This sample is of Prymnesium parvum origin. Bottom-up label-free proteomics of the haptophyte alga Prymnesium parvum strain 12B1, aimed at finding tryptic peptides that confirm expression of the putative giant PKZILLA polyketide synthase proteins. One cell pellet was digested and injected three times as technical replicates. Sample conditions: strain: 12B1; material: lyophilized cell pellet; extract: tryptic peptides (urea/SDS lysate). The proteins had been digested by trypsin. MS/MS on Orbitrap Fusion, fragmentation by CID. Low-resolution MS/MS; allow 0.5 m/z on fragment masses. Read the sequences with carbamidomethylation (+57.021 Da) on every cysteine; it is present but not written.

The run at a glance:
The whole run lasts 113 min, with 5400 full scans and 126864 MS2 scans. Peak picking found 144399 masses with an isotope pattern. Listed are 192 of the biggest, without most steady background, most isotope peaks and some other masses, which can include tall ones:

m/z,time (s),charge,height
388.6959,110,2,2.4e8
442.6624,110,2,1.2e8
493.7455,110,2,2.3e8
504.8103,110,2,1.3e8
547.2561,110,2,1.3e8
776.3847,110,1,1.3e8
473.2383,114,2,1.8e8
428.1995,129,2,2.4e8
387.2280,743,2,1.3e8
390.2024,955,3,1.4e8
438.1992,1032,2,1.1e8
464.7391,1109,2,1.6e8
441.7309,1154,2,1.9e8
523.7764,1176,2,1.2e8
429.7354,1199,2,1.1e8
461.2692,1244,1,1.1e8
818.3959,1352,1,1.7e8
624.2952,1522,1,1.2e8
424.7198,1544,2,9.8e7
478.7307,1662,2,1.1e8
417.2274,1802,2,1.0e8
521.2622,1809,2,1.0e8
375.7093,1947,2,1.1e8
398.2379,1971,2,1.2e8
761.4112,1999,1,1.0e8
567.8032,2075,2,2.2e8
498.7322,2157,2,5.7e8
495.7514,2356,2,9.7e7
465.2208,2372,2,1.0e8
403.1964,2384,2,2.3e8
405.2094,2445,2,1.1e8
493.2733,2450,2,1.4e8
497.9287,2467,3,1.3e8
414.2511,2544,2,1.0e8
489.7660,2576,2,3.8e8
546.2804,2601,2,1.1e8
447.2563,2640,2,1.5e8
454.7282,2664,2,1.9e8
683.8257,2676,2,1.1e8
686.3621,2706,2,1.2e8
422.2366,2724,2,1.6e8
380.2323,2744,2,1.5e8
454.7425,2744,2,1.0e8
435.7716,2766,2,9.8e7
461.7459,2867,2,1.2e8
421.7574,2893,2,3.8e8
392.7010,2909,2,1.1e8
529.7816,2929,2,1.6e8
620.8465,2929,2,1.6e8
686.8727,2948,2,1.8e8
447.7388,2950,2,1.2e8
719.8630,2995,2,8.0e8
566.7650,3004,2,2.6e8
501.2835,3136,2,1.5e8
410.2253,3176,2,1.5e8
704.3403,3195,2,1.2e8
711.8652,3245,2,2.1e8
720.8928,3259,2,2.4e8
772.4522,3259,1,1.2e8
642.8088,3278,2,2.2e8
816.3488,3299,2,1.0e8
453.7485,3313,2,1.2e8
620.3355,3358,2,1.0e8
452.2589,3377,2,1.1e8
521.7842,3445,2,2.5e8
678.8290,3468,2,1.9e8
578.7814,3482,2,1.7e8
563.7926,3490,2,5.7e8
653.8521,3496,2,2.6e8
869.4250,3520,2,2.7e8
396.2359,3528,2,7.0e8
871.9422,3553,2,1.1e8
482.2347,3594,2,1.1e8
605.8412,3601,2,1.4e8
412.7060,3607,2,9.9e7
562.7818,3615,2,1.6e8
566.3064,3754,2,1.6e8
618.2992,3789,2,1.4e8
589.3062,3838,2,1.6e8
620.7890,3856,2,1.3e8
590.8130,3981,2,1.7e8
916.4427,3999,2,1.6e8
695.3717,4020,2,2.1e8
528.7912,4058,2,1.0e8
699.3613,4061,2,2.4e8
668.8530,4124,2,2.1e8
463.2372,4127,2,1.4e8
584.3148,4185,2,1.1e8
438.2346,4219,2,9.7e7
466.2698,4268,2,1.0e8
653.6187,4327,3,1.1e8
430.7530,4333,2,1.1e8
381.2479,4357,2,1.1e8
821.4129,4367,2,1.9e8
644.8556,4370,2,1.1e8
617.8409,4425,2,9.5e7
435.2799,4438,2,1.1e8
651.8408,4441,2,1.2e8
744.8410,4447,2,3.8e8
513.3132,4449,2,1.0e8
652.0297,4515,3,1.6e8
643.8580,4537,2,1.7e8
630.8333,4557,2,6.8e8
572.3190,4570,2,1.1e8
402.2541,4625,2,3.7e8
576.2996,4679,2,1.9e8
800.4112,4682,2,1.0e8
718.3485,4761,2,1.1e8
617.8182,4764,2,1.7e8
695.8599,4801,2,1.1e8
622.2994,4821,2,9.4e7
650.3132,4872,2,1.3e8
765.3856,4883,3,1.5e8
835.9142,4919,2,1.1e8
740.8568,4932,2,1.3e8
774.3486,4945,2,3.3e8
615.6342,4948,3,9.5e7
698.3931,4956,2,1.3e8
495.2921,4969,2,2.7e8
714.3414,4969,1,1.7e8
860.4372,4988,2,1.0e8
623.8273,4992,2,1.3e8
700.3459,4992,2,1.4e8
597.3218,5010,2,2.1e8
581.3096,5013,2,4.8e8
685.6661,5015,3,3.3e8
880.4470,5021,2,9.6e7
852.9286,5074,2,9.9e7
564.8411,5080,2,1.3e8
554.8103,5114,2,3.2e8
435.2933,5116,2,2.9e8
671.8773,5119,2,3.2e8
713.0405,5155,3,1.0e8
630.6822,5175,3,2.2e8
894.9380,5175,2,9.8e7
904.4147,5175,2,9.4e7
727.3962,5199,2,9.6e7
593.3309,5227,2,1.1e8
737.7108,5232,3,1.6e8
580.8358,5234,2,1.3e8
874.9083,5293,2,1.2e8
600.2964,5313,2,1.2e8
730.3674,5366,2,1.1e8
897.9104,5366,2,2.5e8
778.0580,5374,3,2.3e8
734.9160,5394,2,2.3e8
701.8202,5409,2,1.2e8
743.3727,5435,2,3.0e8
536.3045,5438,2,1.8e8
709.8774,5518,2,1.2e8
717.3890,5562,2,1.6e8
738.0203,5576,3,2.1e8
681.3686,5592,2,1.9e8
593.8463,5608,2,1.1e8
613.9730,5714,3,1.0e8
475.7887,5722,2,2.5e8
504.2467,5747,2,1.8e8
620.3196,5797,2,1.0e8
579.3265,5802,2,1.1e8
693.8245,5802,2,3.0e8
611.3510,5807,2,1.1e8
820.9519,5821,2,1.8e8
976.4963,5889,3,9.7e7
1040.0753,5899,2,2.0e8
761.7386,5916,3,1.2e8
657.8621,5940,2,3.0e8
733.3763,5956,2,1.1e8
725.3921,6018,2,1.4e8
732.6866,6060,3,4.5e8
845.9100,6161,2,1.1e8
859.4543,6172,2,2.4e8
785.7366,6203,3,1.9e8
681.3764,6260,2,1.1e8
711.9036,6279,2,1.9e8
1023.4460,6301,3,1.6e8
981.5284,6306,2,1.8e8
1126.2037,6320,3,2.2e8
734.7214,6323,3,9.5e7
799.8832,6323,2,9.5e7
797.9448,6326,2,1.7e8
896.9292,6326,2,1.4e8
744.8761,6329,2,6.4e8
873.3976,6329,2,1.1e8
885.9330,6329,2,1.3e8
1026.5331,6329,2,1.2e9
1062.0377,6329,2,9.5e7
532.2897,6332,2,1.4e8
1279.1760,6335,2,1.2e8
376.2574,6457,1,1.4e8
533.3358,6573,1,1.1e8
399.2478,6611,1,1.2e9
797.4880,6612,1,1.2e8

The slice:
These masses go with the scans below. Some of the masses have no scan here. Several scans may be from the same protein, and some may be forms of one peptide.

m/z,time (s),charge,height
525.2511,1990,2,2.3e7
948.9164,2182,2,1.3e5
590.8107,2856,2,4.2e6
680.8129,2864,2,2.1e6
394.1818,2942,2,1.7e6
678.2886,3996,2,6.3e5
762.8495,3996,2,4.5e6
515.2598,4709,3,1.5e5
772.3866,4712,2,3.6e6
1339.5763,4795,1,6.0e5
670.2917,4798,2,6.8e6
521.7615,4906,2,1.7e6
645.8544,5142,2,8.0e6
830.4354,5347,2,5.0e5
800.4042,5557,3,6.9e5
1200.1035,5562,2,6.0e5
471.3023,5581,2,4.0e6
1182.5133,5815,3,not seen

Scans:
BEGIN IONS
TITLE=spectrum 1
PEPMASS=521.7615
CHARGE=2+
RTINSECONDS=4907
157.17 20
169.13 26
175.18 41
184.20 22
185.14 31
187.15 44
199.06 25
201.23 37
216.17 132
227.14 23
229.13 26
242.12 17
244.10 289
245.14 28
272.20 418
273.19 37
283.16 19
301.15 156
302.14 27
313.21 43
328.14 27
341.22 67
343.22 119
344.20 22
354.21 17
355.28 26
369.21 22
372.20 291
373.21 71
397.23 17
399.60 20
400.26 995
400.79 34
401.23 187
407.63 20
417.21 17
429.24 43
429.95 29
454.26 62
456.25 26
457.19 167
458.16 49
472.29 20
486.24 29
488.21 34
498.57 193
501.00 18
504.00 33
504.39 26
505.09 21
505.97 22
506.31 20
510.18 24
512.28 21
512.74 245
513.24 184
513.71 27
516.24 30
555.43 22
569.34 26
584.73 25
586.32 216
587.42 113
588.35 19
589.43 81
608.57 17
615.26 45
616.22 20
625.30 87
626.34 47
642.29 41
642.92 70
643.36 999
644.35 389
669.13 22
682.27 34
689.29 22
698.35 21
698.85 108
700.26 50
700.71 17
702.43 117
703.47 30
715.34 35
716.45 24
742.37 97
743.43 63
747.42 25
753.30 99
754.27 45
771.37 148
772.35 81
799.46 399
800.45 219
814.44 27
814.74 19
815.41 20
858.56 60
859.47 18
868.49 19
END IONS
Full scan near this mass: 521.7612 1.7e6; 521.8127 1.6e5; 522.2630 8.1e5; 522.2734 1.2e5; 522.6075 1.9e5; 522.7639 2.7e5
Fragment assignments:
175.18  y1 +R
272.20  y2 +P
343.22  y3 +A
586.32  y5 +WG
643.36  y6 +G
742.37  y7 +V
799.46  y8 +G
244.10  b2 +GW
301.15  b3 +G
457.19  b5 +VG
700.26  b7 +WG
771.37  b8 +A
157.17  y1-H2O
569.34  y5-NH3
283.16  b3-H2O
625.30  b6-H2O
682.27  b7-H2O
753.30  b8-H2O
216.17  a2
372.20  a4
400.26  y4 or b4
512.74  parent-H2O++
458.16  b5 isotope
644.35  y6 isotope
754.27  b8-H2O isotope
772.35  b8 isotope
800.45  y8 isotope
Best hit: GWGVGWGAPR, confident
Source protein: 5'-nucleotidase (AB1Y20_008254, A0AB34IWM6)

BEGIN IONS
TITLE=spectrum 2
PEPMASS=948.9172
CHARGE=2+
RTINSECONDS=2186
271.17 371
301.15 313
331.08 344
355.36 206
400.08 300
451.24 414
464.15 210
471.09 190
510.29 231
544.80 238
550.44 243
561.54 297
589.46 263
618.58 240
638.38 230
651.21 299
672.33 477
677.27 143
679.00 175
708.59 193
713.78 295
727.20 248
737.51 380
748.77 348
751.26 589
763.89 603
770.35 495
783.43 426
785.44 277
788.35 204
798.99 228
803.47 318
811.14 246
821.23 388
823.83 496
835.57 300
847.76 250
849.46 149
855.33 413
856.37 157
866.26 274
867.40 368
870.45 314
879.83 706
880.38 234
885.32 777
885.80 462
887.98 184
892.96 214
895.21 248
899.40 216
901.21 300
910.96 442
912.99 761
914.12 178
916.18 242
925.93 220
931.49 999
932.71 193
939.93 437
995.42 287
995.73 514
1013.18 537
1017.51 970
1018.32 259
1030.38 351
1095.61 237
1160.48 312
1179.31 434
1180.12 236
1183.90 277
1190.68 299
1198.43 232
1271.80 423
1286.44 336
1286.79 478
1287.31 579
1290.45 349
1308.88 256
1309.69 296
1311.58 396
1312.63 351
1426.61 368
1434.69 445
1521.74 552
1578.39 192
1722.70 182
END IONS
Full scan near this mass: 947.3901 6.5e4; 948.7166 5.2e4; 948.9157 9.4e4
Fragment assignments:
550.44  y6
867.40  y9 +GME
995.73  y11 +GA
1311.58  y14 +QST
1426.61  y15 +D
713.78  y15++
798.99  y17++ +AV
301.15  b4
471.09  b6 +AV
1030.38  b12
1434.69  b16
1521.74  b17 +S
1722.70  b20 +GSG
849.46  y9-H2O
783.43  b9-H2O
939.93  parent-H2O++
1312.63  y14 isotope
Best hit: AASAAVDQSTGAGMESSGSGR, confident
Source protein: Vesicle-fusing ATPase (AB1Y20_001303, A0AB34KAN6)

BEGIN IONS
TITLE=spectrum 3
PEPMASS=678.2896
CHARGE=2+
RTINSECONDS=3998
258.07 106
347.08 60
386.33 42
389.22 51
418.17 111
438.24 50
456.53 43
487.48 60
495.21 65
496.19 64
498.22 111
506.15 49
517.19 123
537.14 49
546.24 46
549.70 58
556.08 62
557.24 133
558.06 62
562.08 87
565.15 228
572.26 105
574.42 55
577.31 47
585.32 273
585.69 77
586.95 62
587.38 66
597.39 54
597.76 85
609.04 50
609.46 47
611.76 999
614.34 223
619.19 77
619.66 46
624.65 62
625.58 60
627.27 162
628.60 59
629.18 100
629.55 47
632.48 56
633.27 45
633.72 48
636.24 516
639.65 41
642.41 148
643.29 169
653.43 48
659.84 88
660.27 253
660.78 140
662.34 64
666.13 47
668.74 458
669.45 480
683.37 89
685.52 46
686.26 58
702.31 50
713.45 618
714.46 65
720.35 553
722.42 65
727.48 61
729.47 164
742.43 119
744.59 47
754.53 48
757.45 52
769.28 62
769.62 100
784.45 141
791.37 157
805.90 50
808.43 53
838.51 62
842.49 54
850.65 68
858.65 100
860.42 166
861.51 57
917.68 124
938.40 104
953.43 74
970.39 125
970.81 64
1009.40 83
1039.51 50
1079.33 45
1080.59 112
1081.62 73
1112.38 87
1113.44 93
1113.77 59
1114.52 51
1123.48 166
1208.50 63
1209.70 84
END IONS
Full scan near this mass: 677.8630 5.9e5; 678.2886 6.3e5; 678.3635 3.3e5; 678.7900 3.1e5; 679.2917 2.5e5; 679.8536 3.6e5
Fragment assignments:
347.08  y3 +NVD
418.17  y4 +A
565.15  y5 +M[+15.9949]
636.24  y6 +A
1208.50  y11
506.15  b4
720.35  b6 +DV
791.37  b7 +A
938.40  b8 +M[+15.9949]
1009.40  b9 +A
1123.48  b10 +N
702.31  b6-H2O
669.45  parent-H2O++
Best hit: FTEQDVAM[+15.9949]ANVD, confident
Source protein: KOW domain-containing protein (AB1Y20_018822, A0AB34JSG5)

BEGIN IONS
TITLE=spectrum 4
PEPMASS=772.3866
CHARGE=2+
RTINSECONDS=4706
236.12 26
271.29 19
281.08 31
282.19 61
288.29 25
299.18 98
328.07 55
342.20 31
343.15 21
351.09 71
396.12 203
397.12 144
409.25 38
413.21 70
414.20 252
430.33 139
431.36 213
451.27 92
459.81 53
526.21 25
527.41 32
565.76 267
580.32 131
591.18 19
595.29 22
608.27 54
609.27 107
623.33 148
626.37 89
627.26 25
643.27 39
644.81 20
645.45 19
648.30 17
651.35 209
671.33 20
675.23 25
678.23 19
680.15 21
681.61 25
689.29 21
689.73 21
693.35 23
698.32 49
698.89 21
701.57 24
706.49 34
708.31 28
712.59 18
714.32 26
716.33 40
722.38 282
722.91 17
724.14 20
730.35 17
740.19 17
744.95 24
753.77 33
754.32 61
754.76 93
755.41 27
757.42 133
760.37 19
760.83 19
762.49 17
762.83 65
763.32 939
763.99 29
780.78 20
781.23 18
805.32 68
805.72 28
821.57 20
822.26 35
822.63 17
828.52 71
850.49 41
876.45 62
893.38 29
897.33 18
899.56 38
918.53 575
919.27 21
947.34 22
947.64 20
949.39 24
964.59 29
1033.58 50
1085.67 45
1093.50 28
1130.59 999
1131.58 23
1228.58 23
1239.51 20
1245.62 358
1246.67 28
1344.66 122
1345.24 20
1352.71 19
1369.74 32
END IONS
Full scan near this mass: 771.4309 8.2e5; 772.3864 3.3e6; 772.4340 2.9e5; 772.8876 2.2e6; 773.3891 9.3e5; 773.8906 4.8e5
Fragment assignments:
288.29  y2 +IR
451.27  y3 +Y
580.32  y4 +E
651.35  y5 +A
722.38  y6 +A
918.53  y8 +PV
459.81  y8++
1033.58  y9 +D
1130.59  y10 +P
565.76  y10++
1245.62  y11 +D
623.33  y11++
1344.66  y12 +V
299.18  b3 +QAV
414.20  b4 +D
626.37  b6 +PD
893.38  b9 +PVA
964.59  b10 +A
1093.50  b11 +E
1369.74  b13 +YI
281.08  b3-H2O
282.19  b3-NH3
396.12  b4-H2O
608.27  b6-H2O
609.27  b6-NH3
805.32  b8-NH3
876.45  b9-NH3
763.32  parent-H2O++
627.26  b6 isotope
1131.58  y10 isotope
1246.67  y11 isotope
Best hit: QAVDPDPVAAEYIR, confident
Source protein: 5'-nucleotidase (AB1Y20_008254, A0AB34IWM6)

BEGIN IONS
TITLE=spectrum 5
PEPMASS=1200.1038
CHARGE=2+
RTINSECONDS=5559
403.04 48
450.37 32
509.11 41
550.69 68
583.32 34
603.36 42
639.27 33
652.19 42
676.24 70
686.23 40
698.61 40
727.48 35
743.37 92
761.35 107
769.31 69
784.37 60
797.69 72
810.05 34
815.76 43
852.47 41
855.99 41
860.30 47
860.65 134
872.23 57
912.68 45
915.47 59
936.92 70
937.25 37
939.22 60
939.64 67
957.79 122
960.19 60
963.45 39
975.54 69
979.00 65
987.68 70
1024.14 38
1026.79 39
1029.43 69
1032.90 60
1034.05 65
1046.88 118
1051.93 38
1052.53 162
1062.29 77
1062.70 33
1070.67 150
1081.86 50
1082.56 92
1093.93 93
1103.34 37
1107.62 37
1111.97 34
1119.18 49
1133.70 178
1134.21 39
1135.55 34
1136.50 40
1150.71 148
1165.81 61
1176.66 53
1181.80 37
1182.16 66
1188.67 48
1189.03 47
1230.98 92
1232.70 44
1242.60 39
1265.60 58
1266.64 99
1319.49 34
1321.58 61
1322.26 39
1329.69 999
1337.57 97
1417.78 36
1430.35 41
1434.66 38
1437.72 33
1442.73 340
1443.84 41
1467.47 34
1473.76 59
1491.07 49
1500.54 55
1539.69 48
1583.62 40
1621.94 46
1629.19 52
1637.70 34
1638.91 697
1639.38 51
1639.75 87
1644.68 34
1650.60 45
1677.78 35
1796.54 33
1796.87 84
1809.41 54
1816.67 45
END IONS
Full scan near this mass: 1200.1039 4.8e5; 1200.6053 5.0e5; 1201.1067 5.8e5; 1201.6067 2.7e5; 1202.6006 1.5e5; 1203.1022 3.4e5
Fragment assignments:
860.65  y8
975.54  y9 +D
1062.70  y10 +S
1133.70  y11 +A
1232.70  y12 +V
1329.69  y13 +P
1442.73  y14 +L
1638.91  y16 +PV
1796.87  y18 +GT
1093.93  y21++ +ECT
1150.71  y22++ +L
603.36  b5
761.35  b7 +GT
1070.67  b10 +PVL
1266.64  b12 +PV
1337.57  b13 +A
1539.69  b15 +SD
1621.94  y16-NH3
743.37  b7-H2O
1052.53  b10-H2O
1443.84  y14 isotope
Best hit: VLECTGTPVLPVASDPTADITSR, confident
Source protein: 5'-nucleotidase (AB1Y20_008254, A0AB34IWM6)

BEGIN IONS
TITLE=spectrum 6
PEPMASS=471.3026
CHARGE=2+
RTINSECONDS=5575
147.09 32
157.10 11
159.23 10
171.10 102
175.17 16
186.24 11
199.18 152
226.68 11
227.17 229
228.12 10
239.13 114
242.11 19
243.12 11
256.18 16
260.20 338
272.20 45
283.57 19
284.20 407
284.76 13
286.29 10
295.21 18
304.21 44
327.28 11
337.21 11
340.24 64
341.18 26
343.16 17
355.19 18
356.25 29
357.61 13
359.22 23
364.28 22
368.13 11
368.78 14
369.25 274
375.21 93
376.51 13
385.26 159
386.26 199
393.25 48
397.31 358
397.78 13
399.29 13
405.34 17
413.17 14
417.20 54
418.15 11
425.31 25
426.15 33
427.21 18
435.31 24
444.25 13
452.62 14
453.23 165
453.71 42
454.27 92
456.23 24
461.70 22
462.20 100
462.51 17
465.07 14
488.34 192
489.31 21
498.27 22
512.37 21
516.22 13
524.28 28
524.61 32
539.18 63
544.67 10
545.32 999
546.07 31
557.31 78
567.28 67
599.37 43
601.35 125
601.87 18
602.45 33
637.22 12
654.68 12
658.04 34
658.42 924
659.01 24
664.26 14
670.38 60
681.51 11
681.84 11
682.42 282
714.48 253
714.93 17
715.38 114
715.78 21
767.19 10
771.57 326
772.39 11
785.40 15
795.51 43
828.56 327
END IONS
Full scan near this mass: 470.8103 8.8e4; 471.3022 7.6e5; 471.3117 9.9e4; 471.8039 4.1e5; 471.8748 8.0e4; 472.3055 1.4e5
Fragment assignments:
147.09  y1 +K
260.20  y2 +I
375.21  y3 +D
488.34  y4 +L
545.32  y5 +G
658.42  y6 +I
771.57  y7 +I
386.26  y7++
828.56  y8 +G
171.10  b2 +IG
284.20  b3 +I
397.31  b4 +I
567.28  b6 +GL
682.42  b7 +D
795.51  b8 +I
369.25  a4
462.20  parent-H2O++
489.31  y4 isotope
772.39  y7 isotope
Best hit: IGIIGLDIK, confident
Source protein: 5'-nucleotidase (AB1Y20_008254, A0AB34IWM6)

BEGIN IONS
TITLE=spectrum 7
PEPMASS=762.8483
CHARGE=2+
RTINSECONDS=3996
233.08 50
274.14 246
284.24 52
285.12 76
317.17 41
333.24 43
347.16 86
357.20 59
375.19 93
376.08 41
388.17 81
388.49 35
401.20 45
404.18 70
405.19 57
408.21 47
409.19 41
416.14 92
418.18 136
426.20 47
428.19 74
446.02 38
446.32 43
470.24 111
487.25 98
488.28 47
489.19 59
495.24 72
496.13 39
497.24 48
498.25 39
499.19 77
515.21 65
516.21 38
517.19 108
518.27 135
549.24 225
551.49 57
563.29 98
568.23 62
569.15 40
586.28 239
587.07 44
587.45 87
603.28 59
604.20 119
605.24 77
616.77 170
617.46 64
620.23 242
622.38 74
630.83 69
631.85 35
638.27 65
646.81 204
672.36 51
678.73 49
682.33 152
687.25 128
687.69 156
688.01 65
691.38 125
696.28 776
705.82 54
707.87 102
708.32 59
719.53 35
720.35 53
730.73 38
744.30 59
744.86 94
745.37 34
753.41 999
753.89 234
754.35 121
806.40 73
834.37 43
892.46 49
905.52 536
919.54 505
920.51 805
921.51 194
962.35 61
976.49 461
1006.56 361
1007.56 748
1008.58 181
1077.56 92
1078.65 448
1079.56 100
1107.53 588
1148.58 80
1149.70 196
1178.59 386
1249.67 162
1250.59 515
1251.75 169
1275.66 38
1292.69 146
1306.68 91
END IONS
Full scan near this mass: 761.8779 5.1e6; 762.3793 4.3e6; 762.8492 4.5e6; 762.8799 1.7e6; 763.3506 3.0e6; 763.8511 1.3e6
Compared with scan 3, this peptide measures about 169.12 Da heavier. The peaks in common include scan 3's y3 and y4. Shifted by that mass: scan 3's b8 to 1107.53 (b10 here), b9 to 1178.59 (b11 here), b10 to 1292.69 (b12 here).
Fragment assignments:
233.08  y2 +VD
347.16  y3 +N
418.18  y4 +A
549.24  y5 +M
620.23  y6 +A
834.37  y8 +DV
962.35  y9 +Q
333.24  b3 +GKF
563.29  b5 +TE
691.38  b6 +Q
806.40  b7 +D
905.52  b8 +V
976.49  b9 +A
1107.53  b10 +M
1178.59  b11 +A
1292.69  b12 +N
646.81  b12++
696.28  b13++ +V
401.20  y4-NH3
603.28  y6-NH3
1275.66  b12-NH3
753.41  parent-H2O++
Best hit: GKFTEQDVAMANVD, confident
Source protein: KOW domain-containing protein (AB1Y20_018822, A0AB34JSG5)

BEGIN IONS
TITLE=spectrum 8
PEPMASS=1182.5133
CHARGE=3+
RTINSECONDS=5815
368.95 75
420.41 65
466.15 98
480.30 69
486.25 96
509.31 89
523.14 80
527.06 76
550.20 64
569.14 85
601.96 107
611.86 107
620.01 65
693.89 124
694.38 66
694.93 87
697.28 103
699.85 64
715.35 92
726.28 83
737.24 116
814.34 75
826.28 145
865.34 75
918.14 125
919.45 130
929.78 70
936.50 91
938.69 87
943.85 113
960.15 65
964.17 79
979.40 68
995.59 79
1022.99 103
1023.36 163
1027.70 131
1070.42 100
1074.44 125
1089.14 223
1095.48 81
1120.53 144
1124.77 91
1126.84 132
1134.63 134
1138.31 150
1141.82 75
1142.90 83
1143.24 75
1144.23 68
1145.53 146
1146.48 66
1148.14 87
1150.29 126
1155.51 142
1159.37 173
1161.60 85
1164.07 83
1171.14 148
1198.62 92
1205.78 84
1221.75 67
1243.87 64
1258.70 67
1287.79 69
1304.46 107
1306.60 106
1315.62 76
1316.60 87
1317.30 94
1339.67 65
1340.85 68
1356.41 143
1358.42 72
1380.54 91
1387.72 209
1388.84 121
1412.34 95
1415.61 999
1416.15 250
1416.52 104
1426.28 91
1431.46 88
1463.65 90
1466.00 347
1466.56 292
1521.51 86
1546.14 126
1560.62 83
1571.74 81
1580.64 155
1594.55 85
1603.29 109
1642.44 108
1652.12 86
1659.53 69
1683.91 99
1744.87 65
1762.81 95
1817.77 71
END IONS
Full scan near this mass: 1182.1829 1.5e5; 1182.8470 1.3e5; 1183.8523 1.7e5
Fragment assignments:
936.50  y8
1304.46  y11 +HAC
865.34  y14++ +VYY
1159.37  y19++
1316.60  y22++ +ENA
1415.61  y24++ +PT
1466.00  y25++ +T
1580.64  y27++ +TQ
486.25  b5
715.35  b7 +QT
697.28  b7-H2O
1339.67  b13-NH3
1340.85  b13-NH3 isotope
Best hit: VADVTQTPTENAEFAQLVYYHACDDESDNNK with an M+1 precursor, fairly confident
Source protein: Fe2OG dioxygenase domain-containing protein (AB1Y20_017537, A0AB34JMX6)

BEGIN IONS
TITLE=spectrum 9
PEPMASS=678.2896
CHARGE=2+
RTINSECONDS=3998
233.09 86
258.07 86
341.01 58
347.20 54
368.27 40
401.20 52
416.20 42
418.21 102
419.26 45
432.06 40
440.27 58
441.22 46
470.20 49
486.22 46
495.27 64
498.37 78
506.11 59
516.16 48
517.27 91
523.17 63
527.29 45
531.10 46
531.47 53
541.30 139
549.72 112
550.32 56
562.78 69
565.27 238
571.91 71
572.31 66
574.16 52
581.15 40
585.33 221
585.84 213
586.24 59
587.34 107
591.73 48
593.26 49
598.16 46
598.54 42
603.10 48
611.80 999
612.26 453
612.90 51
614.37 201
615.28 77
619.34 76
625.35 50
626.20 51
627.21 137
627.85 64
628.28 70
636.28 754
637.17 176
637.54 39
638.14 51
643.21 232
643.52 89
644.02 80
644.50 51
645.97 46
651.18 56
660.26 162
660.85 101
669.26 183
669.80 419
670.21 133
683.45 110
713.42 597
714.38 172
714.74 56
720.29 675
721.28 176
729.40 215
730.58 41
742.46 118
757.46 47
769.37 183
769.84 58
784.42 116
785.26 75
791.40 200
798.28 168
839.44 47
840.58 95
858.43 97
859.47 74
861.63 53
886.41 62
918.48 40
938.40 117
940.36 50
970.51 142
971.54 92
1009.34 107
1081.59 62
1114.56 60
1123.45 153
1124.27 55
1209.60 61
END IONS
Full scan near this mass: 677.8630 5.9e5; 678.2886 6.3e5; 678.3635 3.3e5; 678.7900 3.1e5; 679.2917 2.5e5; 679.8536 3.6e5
Same precursor as scan 3 and at about the same time. Shared peaks include scan 3's b7, b8, b9, b10, y3, y4, y5 and y6.
Fragment assignments:
233.09  y2 +VD
347.20  y3 +N
418.21  y4 +A
565.27  y5 +M[+15.9949]
636.28  y6 +A
720.29  b6
791.40  b7 +A
938.40  b8 +M[+15.9949]
1009.34  b9 +A
1123.45  b10 +N
401.20  y4-NH3
619.34  y6-NH3
593.26  a5
669.26  parent-H2O++
637.17  y6 isotope
721.28  b6 isotope
1124.27  b10 isotope
Best hit: FTEQDVAM[+15.9949]ANVD, confident
Source protein: KOW domain-containing protein (AB1Y20_018822, A0AB34JSG5)

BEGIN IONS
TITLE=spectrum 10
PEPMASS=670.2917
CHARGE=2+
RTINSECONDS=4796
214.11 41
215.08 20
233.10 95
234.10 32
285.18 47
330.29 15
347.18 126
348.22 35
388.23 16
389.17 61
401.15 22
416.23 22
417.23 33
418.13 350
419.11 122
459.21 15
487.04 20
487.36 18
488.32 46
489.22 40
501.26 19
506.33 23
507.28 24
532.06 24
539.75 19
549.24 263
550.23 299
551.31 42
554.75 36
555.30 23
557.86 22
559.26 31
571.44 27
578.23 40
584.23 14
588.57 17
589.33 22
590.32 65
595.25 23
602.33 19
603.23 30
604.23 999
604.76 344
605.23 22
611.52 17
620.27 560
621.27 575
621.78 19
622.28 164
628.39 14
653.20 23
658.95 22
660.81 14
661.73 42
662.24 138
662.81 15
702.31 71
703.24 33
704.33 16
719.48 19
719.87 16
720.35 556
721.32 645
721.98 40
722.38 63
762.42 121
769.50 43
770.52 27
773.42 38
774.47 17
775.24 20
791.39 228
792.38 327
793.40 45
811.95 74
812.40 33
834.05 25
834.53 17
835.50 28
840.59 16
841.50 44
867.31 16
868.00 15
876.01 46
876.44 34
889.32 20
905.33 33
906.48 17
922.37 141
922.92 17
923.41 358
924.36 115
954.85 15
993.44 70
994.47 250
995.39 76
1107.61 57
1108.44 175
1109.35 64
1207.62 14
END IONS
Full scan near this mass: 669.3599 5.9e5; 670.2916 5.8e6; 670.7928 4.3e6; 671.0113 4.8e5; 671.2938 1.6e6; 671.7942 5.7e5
Against scan 3, the neutral mass is about 16.00 Da lighter. Shared peaks include that scan's b4, b6, b7, y3 and y4. Moved by the same mass: that scan's b8 to 922.37, b9 to 993.44, b10 to 1107.61, y5 to 549.24, y6 to 620.27.
Fragment assignments:
233.10  y2 +VD
347.18  y3 +N
418.13  y4 +A
549.24  y5 +M
620.27  y6 +A
506.33  b4
621.27  b5 +D
720.35  b6 +V
791.39  b7 +A
922.37  b8 +M
993.44  b9 +A
1107.61  b10 +N
401.15  y4-NH3
604.23  b5-NH3
773.42  b7-H2O
905.33  b8-NH3
662.24  parent-NH3++
419.11  y4 isotope
774.47  b7-H2O isotope
906.48  b8-NH3 isotope
Best hit: FTEQDVAMANVD, confident
Source protein: KOW domain-containing protein (AB1Y20_018822, A0AB34JSG5)

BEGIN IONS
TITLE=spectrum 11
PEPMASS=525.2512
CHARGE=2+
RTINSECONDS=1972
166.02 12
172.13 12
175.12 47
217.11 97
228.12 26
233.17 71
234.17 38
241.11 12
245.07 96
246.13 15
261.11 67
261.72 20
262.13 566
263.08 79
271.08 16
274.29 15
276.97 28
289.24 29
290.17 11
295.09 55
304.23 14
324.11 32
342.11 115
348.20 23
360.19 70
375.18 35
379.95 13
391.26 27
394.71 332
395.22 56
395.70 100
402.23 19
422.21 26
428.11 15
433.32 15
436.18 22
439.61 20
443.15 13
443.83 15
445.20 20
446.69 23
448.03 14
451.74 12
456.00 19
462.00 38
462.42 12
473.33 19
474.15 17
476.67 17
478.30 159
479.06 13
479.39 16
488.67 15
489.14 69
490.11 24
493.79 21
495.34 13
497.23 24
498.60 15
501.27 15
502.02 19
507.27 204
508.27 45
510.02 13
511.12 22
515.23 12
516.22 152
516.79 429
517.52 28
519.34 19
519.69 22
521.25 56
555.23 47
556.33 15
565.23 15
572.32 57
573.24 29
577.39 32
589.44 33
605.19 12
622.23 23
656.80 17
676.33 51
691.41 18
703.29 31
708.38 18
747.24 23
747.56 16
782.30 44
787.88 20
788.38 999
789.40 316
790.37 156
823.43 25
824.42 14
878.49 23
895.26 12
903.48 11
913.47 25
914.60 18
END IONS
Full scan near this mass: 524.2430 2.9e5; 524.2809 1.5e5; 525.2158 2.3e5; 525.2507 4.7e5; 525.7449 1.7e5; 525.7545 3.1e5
Fragment assignments:
175.12  y1 +R
391.26  y3 +SE
478.30  y4 +S
577.39  y5 +V
788.38  y7 +PN
394.71  y7++
262.13  b2 +FN
572.32  b5 +PNV
245.07  b2-NH3
342.11  b3-NH3
555.23  b5-NH3
445.20  a4
516.22  parent-H2O++
556.33  b5-NH3 isotope
573.24  b5 isotope
789.40  y7 isotope
Best hit: FNPNVSSER, confident
Source protein: KOW domain-containing protein (AB1Y20_018822, A0AB34JSG5)

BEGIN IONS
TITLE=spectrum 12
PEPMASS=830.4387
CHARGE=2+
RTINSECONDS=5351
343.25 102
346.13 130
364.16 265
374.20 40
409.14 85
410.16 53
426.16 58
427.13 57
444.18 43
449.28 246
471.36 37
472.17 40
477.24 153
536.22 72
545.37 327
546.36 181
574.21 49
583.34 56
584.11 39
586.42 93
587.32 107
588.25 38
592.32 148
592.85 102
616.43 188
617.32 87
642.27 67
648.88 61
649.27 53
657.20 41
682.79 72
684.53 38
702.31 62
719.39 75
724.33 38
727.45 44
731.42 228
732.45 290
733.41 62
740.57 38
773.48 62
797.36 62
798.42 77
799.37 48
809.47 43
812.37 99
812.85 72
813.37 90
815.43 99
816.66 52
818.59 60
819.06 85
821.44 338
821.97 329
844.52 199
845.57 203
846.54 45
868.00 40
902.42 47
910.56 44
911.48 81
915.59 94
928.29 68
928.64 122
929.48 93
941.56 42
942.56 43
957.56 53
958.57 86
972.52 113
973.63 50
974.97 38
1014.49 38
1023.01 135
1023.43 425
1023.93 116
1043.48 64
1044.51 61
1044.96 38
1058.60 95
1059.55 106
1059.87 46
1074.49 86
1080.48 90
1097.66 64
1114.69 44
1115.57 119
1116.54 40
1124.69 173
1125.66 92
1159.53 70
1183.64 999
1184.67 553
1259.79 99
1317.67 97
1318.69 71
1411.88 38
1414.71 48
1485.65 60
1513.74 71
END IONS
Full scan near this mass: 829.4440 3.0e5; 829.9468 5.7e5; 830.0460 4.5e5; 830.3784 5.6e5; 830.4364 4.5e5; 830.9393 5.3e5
Fragment assignments:
343.25  y3 +PVK
471.36  y4 +Q
719.39  y6 +TF
818.59  y7 +V
915.59  y8 +P
972.52  y9 +G
1183.64  y11 +PN
592.32  y11++
648.88  y12++ +L
1411.88  y13 +D
364.16  b3 +FTD
477.24  b4 +L
574.21  b5 +P
941.56  b9
1317.67  b12 +TFQ
1414.71  b13 +P
1513.74  b14 +V
702.31  y6-NH3
346.13  b3-H2O
727.45  b7-H2O
449.28  a4
1014.49  a10
821.44  parent-H2O++
973.63  y9 isotope
1184.67  y11 isotope
1318.69  b12 isotope
Best hit: FTDLPNGPVTFQPVK, confident
Source protein: Fe2OG dioxygenase domain-containing protein (AB1Y20_017537, A0AB34JMX6)

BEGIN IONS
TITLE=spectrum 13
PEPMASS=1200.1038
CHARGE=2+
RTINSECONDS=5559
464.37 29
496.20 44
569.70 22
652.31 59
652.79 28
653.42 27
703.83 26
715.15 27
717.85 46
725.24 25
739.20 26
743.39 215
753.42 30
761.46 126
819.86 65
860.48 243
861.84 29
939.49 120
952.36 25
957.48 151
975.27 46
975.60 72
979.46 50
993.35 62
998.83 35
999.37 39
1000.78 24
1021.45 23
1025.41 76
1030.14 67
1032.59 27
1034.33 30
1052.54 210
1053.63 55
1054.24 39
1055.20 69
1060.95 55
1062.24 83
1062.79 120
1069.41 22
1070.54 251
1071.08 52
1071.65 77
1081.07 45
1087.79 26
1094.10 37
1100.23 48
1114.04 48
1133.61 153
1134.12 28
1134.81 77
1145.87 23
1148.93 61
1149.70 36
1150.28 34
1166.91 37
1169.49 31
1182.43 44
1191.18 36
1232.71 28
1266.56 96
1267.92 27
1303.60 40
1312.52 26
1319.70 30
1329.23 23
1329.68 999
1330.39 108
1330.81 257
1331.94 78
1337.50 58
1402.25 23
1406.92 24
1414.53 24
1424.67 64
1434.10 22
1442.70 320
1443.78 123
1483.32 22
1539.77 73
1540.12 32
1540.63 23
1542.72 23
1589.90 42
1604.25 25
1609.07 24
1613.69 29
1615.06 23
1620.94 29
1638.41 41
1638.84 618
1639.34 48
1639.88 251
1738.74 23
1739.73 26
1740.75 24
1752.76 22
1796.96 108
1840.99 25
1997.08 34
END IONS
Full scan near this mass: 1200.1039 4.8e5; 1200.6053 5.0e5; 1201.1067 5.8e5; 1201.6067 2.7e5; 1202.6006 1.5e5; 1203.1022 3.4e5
The same precursor as scan 5 and at about the same time. The peaks in common include that scan's y9, y10, y11, y12, y13, y14, y16 and y18.
Fragment assignments:
860.48  y8
975.60  y9 +D
1062.79  y10 +S
1133.61  y11 +A
1232.71  y12 +V
1329.68  y13 +P
1442.70  y14 +L
1638.84  y16 +PV
1796.96  y18 +GT
761.46  b7
957.48  b9 +PV
1070.54  b10 +L
1266.56  b12 +PV
1539.77  b15 +ASD
1620.94  y16-H2O
743.39  b7-H2O
939.49  b9-H2O
1052.54  b10-H2O
1319.70  b13-H2O
1053.63  b10-H2O isotope
1443.78  y14 isotope
Best hit: VLECTGTPVLPVASDPTADITSR, confident
Source protein: 5'-nucleotidase (AB1Y20_008254, A0AB34IWM6)

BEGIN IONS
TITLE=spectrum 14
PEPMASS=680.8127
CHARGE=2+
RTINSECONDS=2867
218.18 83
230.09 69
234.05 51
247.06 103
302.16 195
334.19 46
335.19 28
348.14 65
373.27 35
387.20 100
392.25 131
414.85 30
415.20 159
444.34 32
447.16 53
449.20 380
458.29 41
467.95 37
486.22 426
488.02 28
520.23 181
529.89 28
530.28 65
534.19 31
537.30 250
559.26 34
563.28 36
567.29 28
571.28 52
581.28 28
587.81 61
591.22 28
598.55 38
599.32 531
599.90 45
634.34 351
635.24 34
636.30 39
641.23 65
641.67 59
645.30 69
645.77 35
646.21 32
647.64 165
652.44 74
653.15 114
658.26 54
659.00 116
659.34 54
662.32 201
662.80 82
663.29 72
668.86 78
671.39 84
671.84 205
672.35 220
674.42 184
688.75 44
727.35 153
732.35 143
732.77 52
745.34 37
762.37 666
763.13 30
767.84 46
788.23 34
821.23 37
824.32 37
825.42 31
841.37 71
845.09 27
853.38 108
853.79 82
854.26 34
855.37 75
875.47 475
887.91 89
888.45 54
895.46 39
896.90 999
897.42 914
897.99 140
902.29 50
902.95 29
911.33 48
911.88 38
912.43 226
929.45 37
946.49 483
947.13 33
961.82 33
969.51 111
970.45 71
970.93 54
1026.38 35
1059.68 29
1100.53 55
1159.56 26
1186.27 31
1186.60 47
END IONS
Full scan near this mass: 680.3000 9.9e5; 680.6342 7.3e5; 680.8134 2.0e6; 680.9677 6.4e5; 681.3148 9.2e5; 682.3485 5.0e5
Fragment assignments:
335.19  y2 +CR
392.25  y3 +G
449.20  y4 +G
520.23  y5 +A
634.34  y6 +N
762.37  y7 +Q
875.47  y8 +I
946.49  y9 +A
302.16  b3 +DAD
415.20  b4 +I
486.22  b5 +A
599.32  b6 +I
727.35  b7 +Q
841.37  b8 +N
912.43  b9 +A
969.51  b10 +G
1186.60  b12 +GC
745.34  y7-NH3
929.45  y9-NH3
581.28  b6-H2O
824.32  b8-NH3
895.46  b9-NH3
387.20  a4
458.29  a5
571.28  a6
671.84  parent-H2O++
635.24  y6 isotope
970.45  b10 isotope
Best hit: DADIAIQNAGGCR, confident
Source protein: 5'-nucleotidase (AB1Y20_008254, A0AB34IWM6)

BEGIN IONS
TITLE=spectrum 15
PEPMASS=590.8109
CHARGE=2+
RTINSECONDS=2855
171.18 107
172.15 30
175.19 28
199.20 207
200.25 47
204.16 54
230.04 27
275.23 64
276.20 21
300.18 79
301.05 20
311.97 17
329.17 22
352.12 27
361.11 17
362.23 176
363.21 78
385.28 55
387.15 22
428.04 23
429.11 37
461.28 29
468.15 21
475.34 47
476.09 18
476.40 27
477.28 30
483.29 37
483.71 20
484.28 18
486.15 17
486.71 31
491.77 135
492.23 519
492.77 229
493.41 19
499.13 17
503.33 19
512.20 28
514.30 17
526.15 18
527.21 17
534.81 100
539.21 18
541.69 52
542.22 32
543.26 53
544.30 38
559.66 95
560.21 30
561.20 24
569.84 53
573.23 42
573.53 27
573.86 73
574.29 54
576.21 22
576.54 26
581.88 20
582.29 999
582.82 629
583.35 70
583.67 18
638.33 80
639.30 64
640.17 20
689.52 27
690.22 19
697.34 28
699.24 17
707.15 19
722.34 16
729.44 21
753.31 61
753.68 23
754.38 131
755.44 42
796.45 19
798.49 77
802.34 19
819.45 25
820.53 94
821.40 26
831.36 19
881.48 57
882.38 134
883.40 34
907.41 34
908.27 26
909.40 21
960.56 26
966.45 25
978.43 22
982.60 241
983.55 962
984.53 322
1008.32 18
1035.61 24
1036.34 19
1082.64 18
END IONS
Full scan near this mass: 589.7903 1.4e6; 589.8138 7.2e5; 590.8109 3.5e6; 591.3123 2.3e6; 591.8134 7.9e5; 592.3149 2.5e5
Fragment assignments:
204.16  y2 +GK
275.23  y3 +A
362.23  y4 +S
475.34  y5 +I
638.33  y6 +Y
753.31  y7 +D
881.48  y8 +Q
982.60  y9 +T
492.23  y9++
199.20  b2 +VV
300.18  b3 +T
543.26  b5 +QD
819.45  b7 +YI
960.56  b9-NH3
171.18  a2
582.29  parent-H2O++
Best hit: VVTQDYISAGK, confident
Source protein: 5'-nucleotidase (AB1Y20_008254, A0AB34IWM6)

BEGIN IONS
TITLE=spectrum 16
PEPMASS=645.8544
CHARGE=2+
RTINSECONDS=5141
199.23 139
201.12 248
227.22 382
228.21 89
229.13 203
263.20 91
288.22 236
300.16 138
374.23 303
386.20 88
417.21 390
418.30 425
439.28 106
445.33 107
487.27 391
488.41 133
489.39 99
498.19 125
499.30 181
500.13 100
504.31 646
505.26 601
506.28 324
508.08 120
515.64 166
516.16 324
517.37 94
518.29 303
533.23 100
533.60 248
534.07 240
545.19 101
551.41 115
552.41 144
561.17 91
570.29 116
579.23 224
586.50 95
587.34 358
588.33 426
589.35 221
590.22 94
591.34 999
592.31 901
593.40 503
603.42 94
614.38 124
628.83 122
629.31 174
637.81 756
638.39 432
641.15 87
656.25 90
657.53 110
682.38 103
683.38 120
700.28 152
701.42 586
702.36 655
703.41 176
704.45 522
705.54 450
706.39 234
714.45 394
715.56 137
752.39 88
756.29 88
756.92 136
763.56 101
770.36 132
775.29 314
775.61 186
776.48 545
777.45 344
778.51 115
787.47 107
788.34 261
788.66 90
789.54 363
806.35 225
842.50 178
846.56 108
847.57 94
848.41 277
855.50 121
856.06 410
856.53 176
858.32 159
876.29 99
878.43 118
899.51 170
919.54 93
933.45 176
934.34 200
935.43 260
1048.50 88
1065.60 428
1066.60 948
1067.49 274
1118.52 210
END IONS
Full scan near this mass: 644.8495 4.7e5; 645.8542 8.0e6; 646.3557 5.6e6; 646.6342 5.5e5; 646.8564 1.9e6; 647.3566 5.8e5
Fragment assignments:
288.22  y2 +LR
417.21  y3 +E
504.31  y4 +S
591.34  y5 +S
704.45  y6 +L
775.29  y7 +A
846.56  y8 +A
933.45  y9 +S
227.22  b2 +II
445.33  b4 +MS
587.34  b6 +AA
787.47  b8 +LS
682.38  b7-H2O
856.53  b9-H2O
199.23  a2
Best hit: IIMSAALSSELR, confident
Source protein: KOW domain-containing protein (AB1Y20_018822, A0AB34JSG5)

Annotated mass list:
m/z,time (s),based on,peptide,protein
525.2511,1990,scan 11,FNPNVSSER,KOW domain-containing protein (A0AB34JSG5)
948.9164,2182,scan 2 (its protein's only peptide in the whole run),AASAAVDQSTGAGMESSGSGR,Vesicle-fusing ATPase (A0AB34KAN6) (rests on one peptide)
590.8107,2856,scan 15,VVTQDYISAGK,5'-nucleotidase (A0AB34IWM6)
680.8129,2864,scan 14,DADIAIQNAGGCR,5'-nucleotidase (A0AB34IWM6)
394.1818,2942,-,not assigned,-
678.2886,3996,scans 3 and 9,FTEQDVAM[+15.9949]ANVD,KOW domain-containing protein (A0AB34JSG5)
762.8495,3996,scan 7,GKFTEQDVAMANVD,KOW domain-containing protein (A0AB34JSG5)
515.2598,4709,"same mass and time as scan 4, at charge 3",QAVDPDPVAAEYIR,5'-nucleotidase (A0AB34IWM6)
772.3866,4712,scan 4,QAVDPDPVAAEYIR,5'-nucleotidase (A0AB34IWM6)
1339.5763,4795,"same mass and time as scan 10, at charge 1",FTEQDVAMANVD,KOW domain-containing protein (A0AB34JSG5)
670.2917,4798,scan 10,FTEQDVAMANVD,KOW domain-containing protein (A0AB34JSG5)
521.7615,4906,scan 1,GWGVGWGAPR,5'-nucleotidase (A0AB34IWM6)
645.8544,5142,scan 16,IIMSAALSSELR,KOW domain-containing protein (A0AB34JSG5)
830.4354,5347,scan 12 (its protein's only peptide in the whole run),FTDLPNGPVTFQPVK,Fe2OG dioxygenase domain-containing protein (A0AB34JMX6) (rests on one peptide)
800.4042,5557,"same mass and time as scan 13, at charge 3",VLECTGTPVLPVASDPTADITSR,5'-nucleotidase (A0AB34IWM6)
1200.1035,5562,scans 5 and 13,VLECTGTPVLPVASDPTADITSR,5'-nucleotidase (A0AB34IWM6)
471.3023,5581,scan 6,IGIIGLDIK,5'-nucleotidase (A0AB34IWM6)
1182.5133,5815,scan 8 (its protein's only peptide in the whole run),VADVTQTPTENAEFAQLVYYHACDDESDNNK with an M+1 precursor,Fe2OG dioxygenase domain-containing protein (A0AB34JMX6) (rests on one peptide)

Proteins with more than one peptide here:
- Scans 1, 4, 5, 6, 13, 14 and 15: 6 peptides of 5'-nucleotidase (AB1Y20_008254, A0AB34IWM6). These scans cover residues 38-47, 212-220, 343-365, 370-383, 445-457 and 557-567 of its 631 residues.
- Scans 3, 7, 9, 10, 11 and 16: 4 peptides of KOW domain-containing protein (AB1Y20_018822, A0AB34JSG5). These scans cover residues 3-11, 28-39 and 132-145 of its 145 residues.
- Scans 8 and 12: 2 peptides of Fe2OG dioxygenase domain-containing protein (AB1Y20_017537, A0AB34JMX6). These scans cover residues 243-273 and 314-328 of its 384 residues.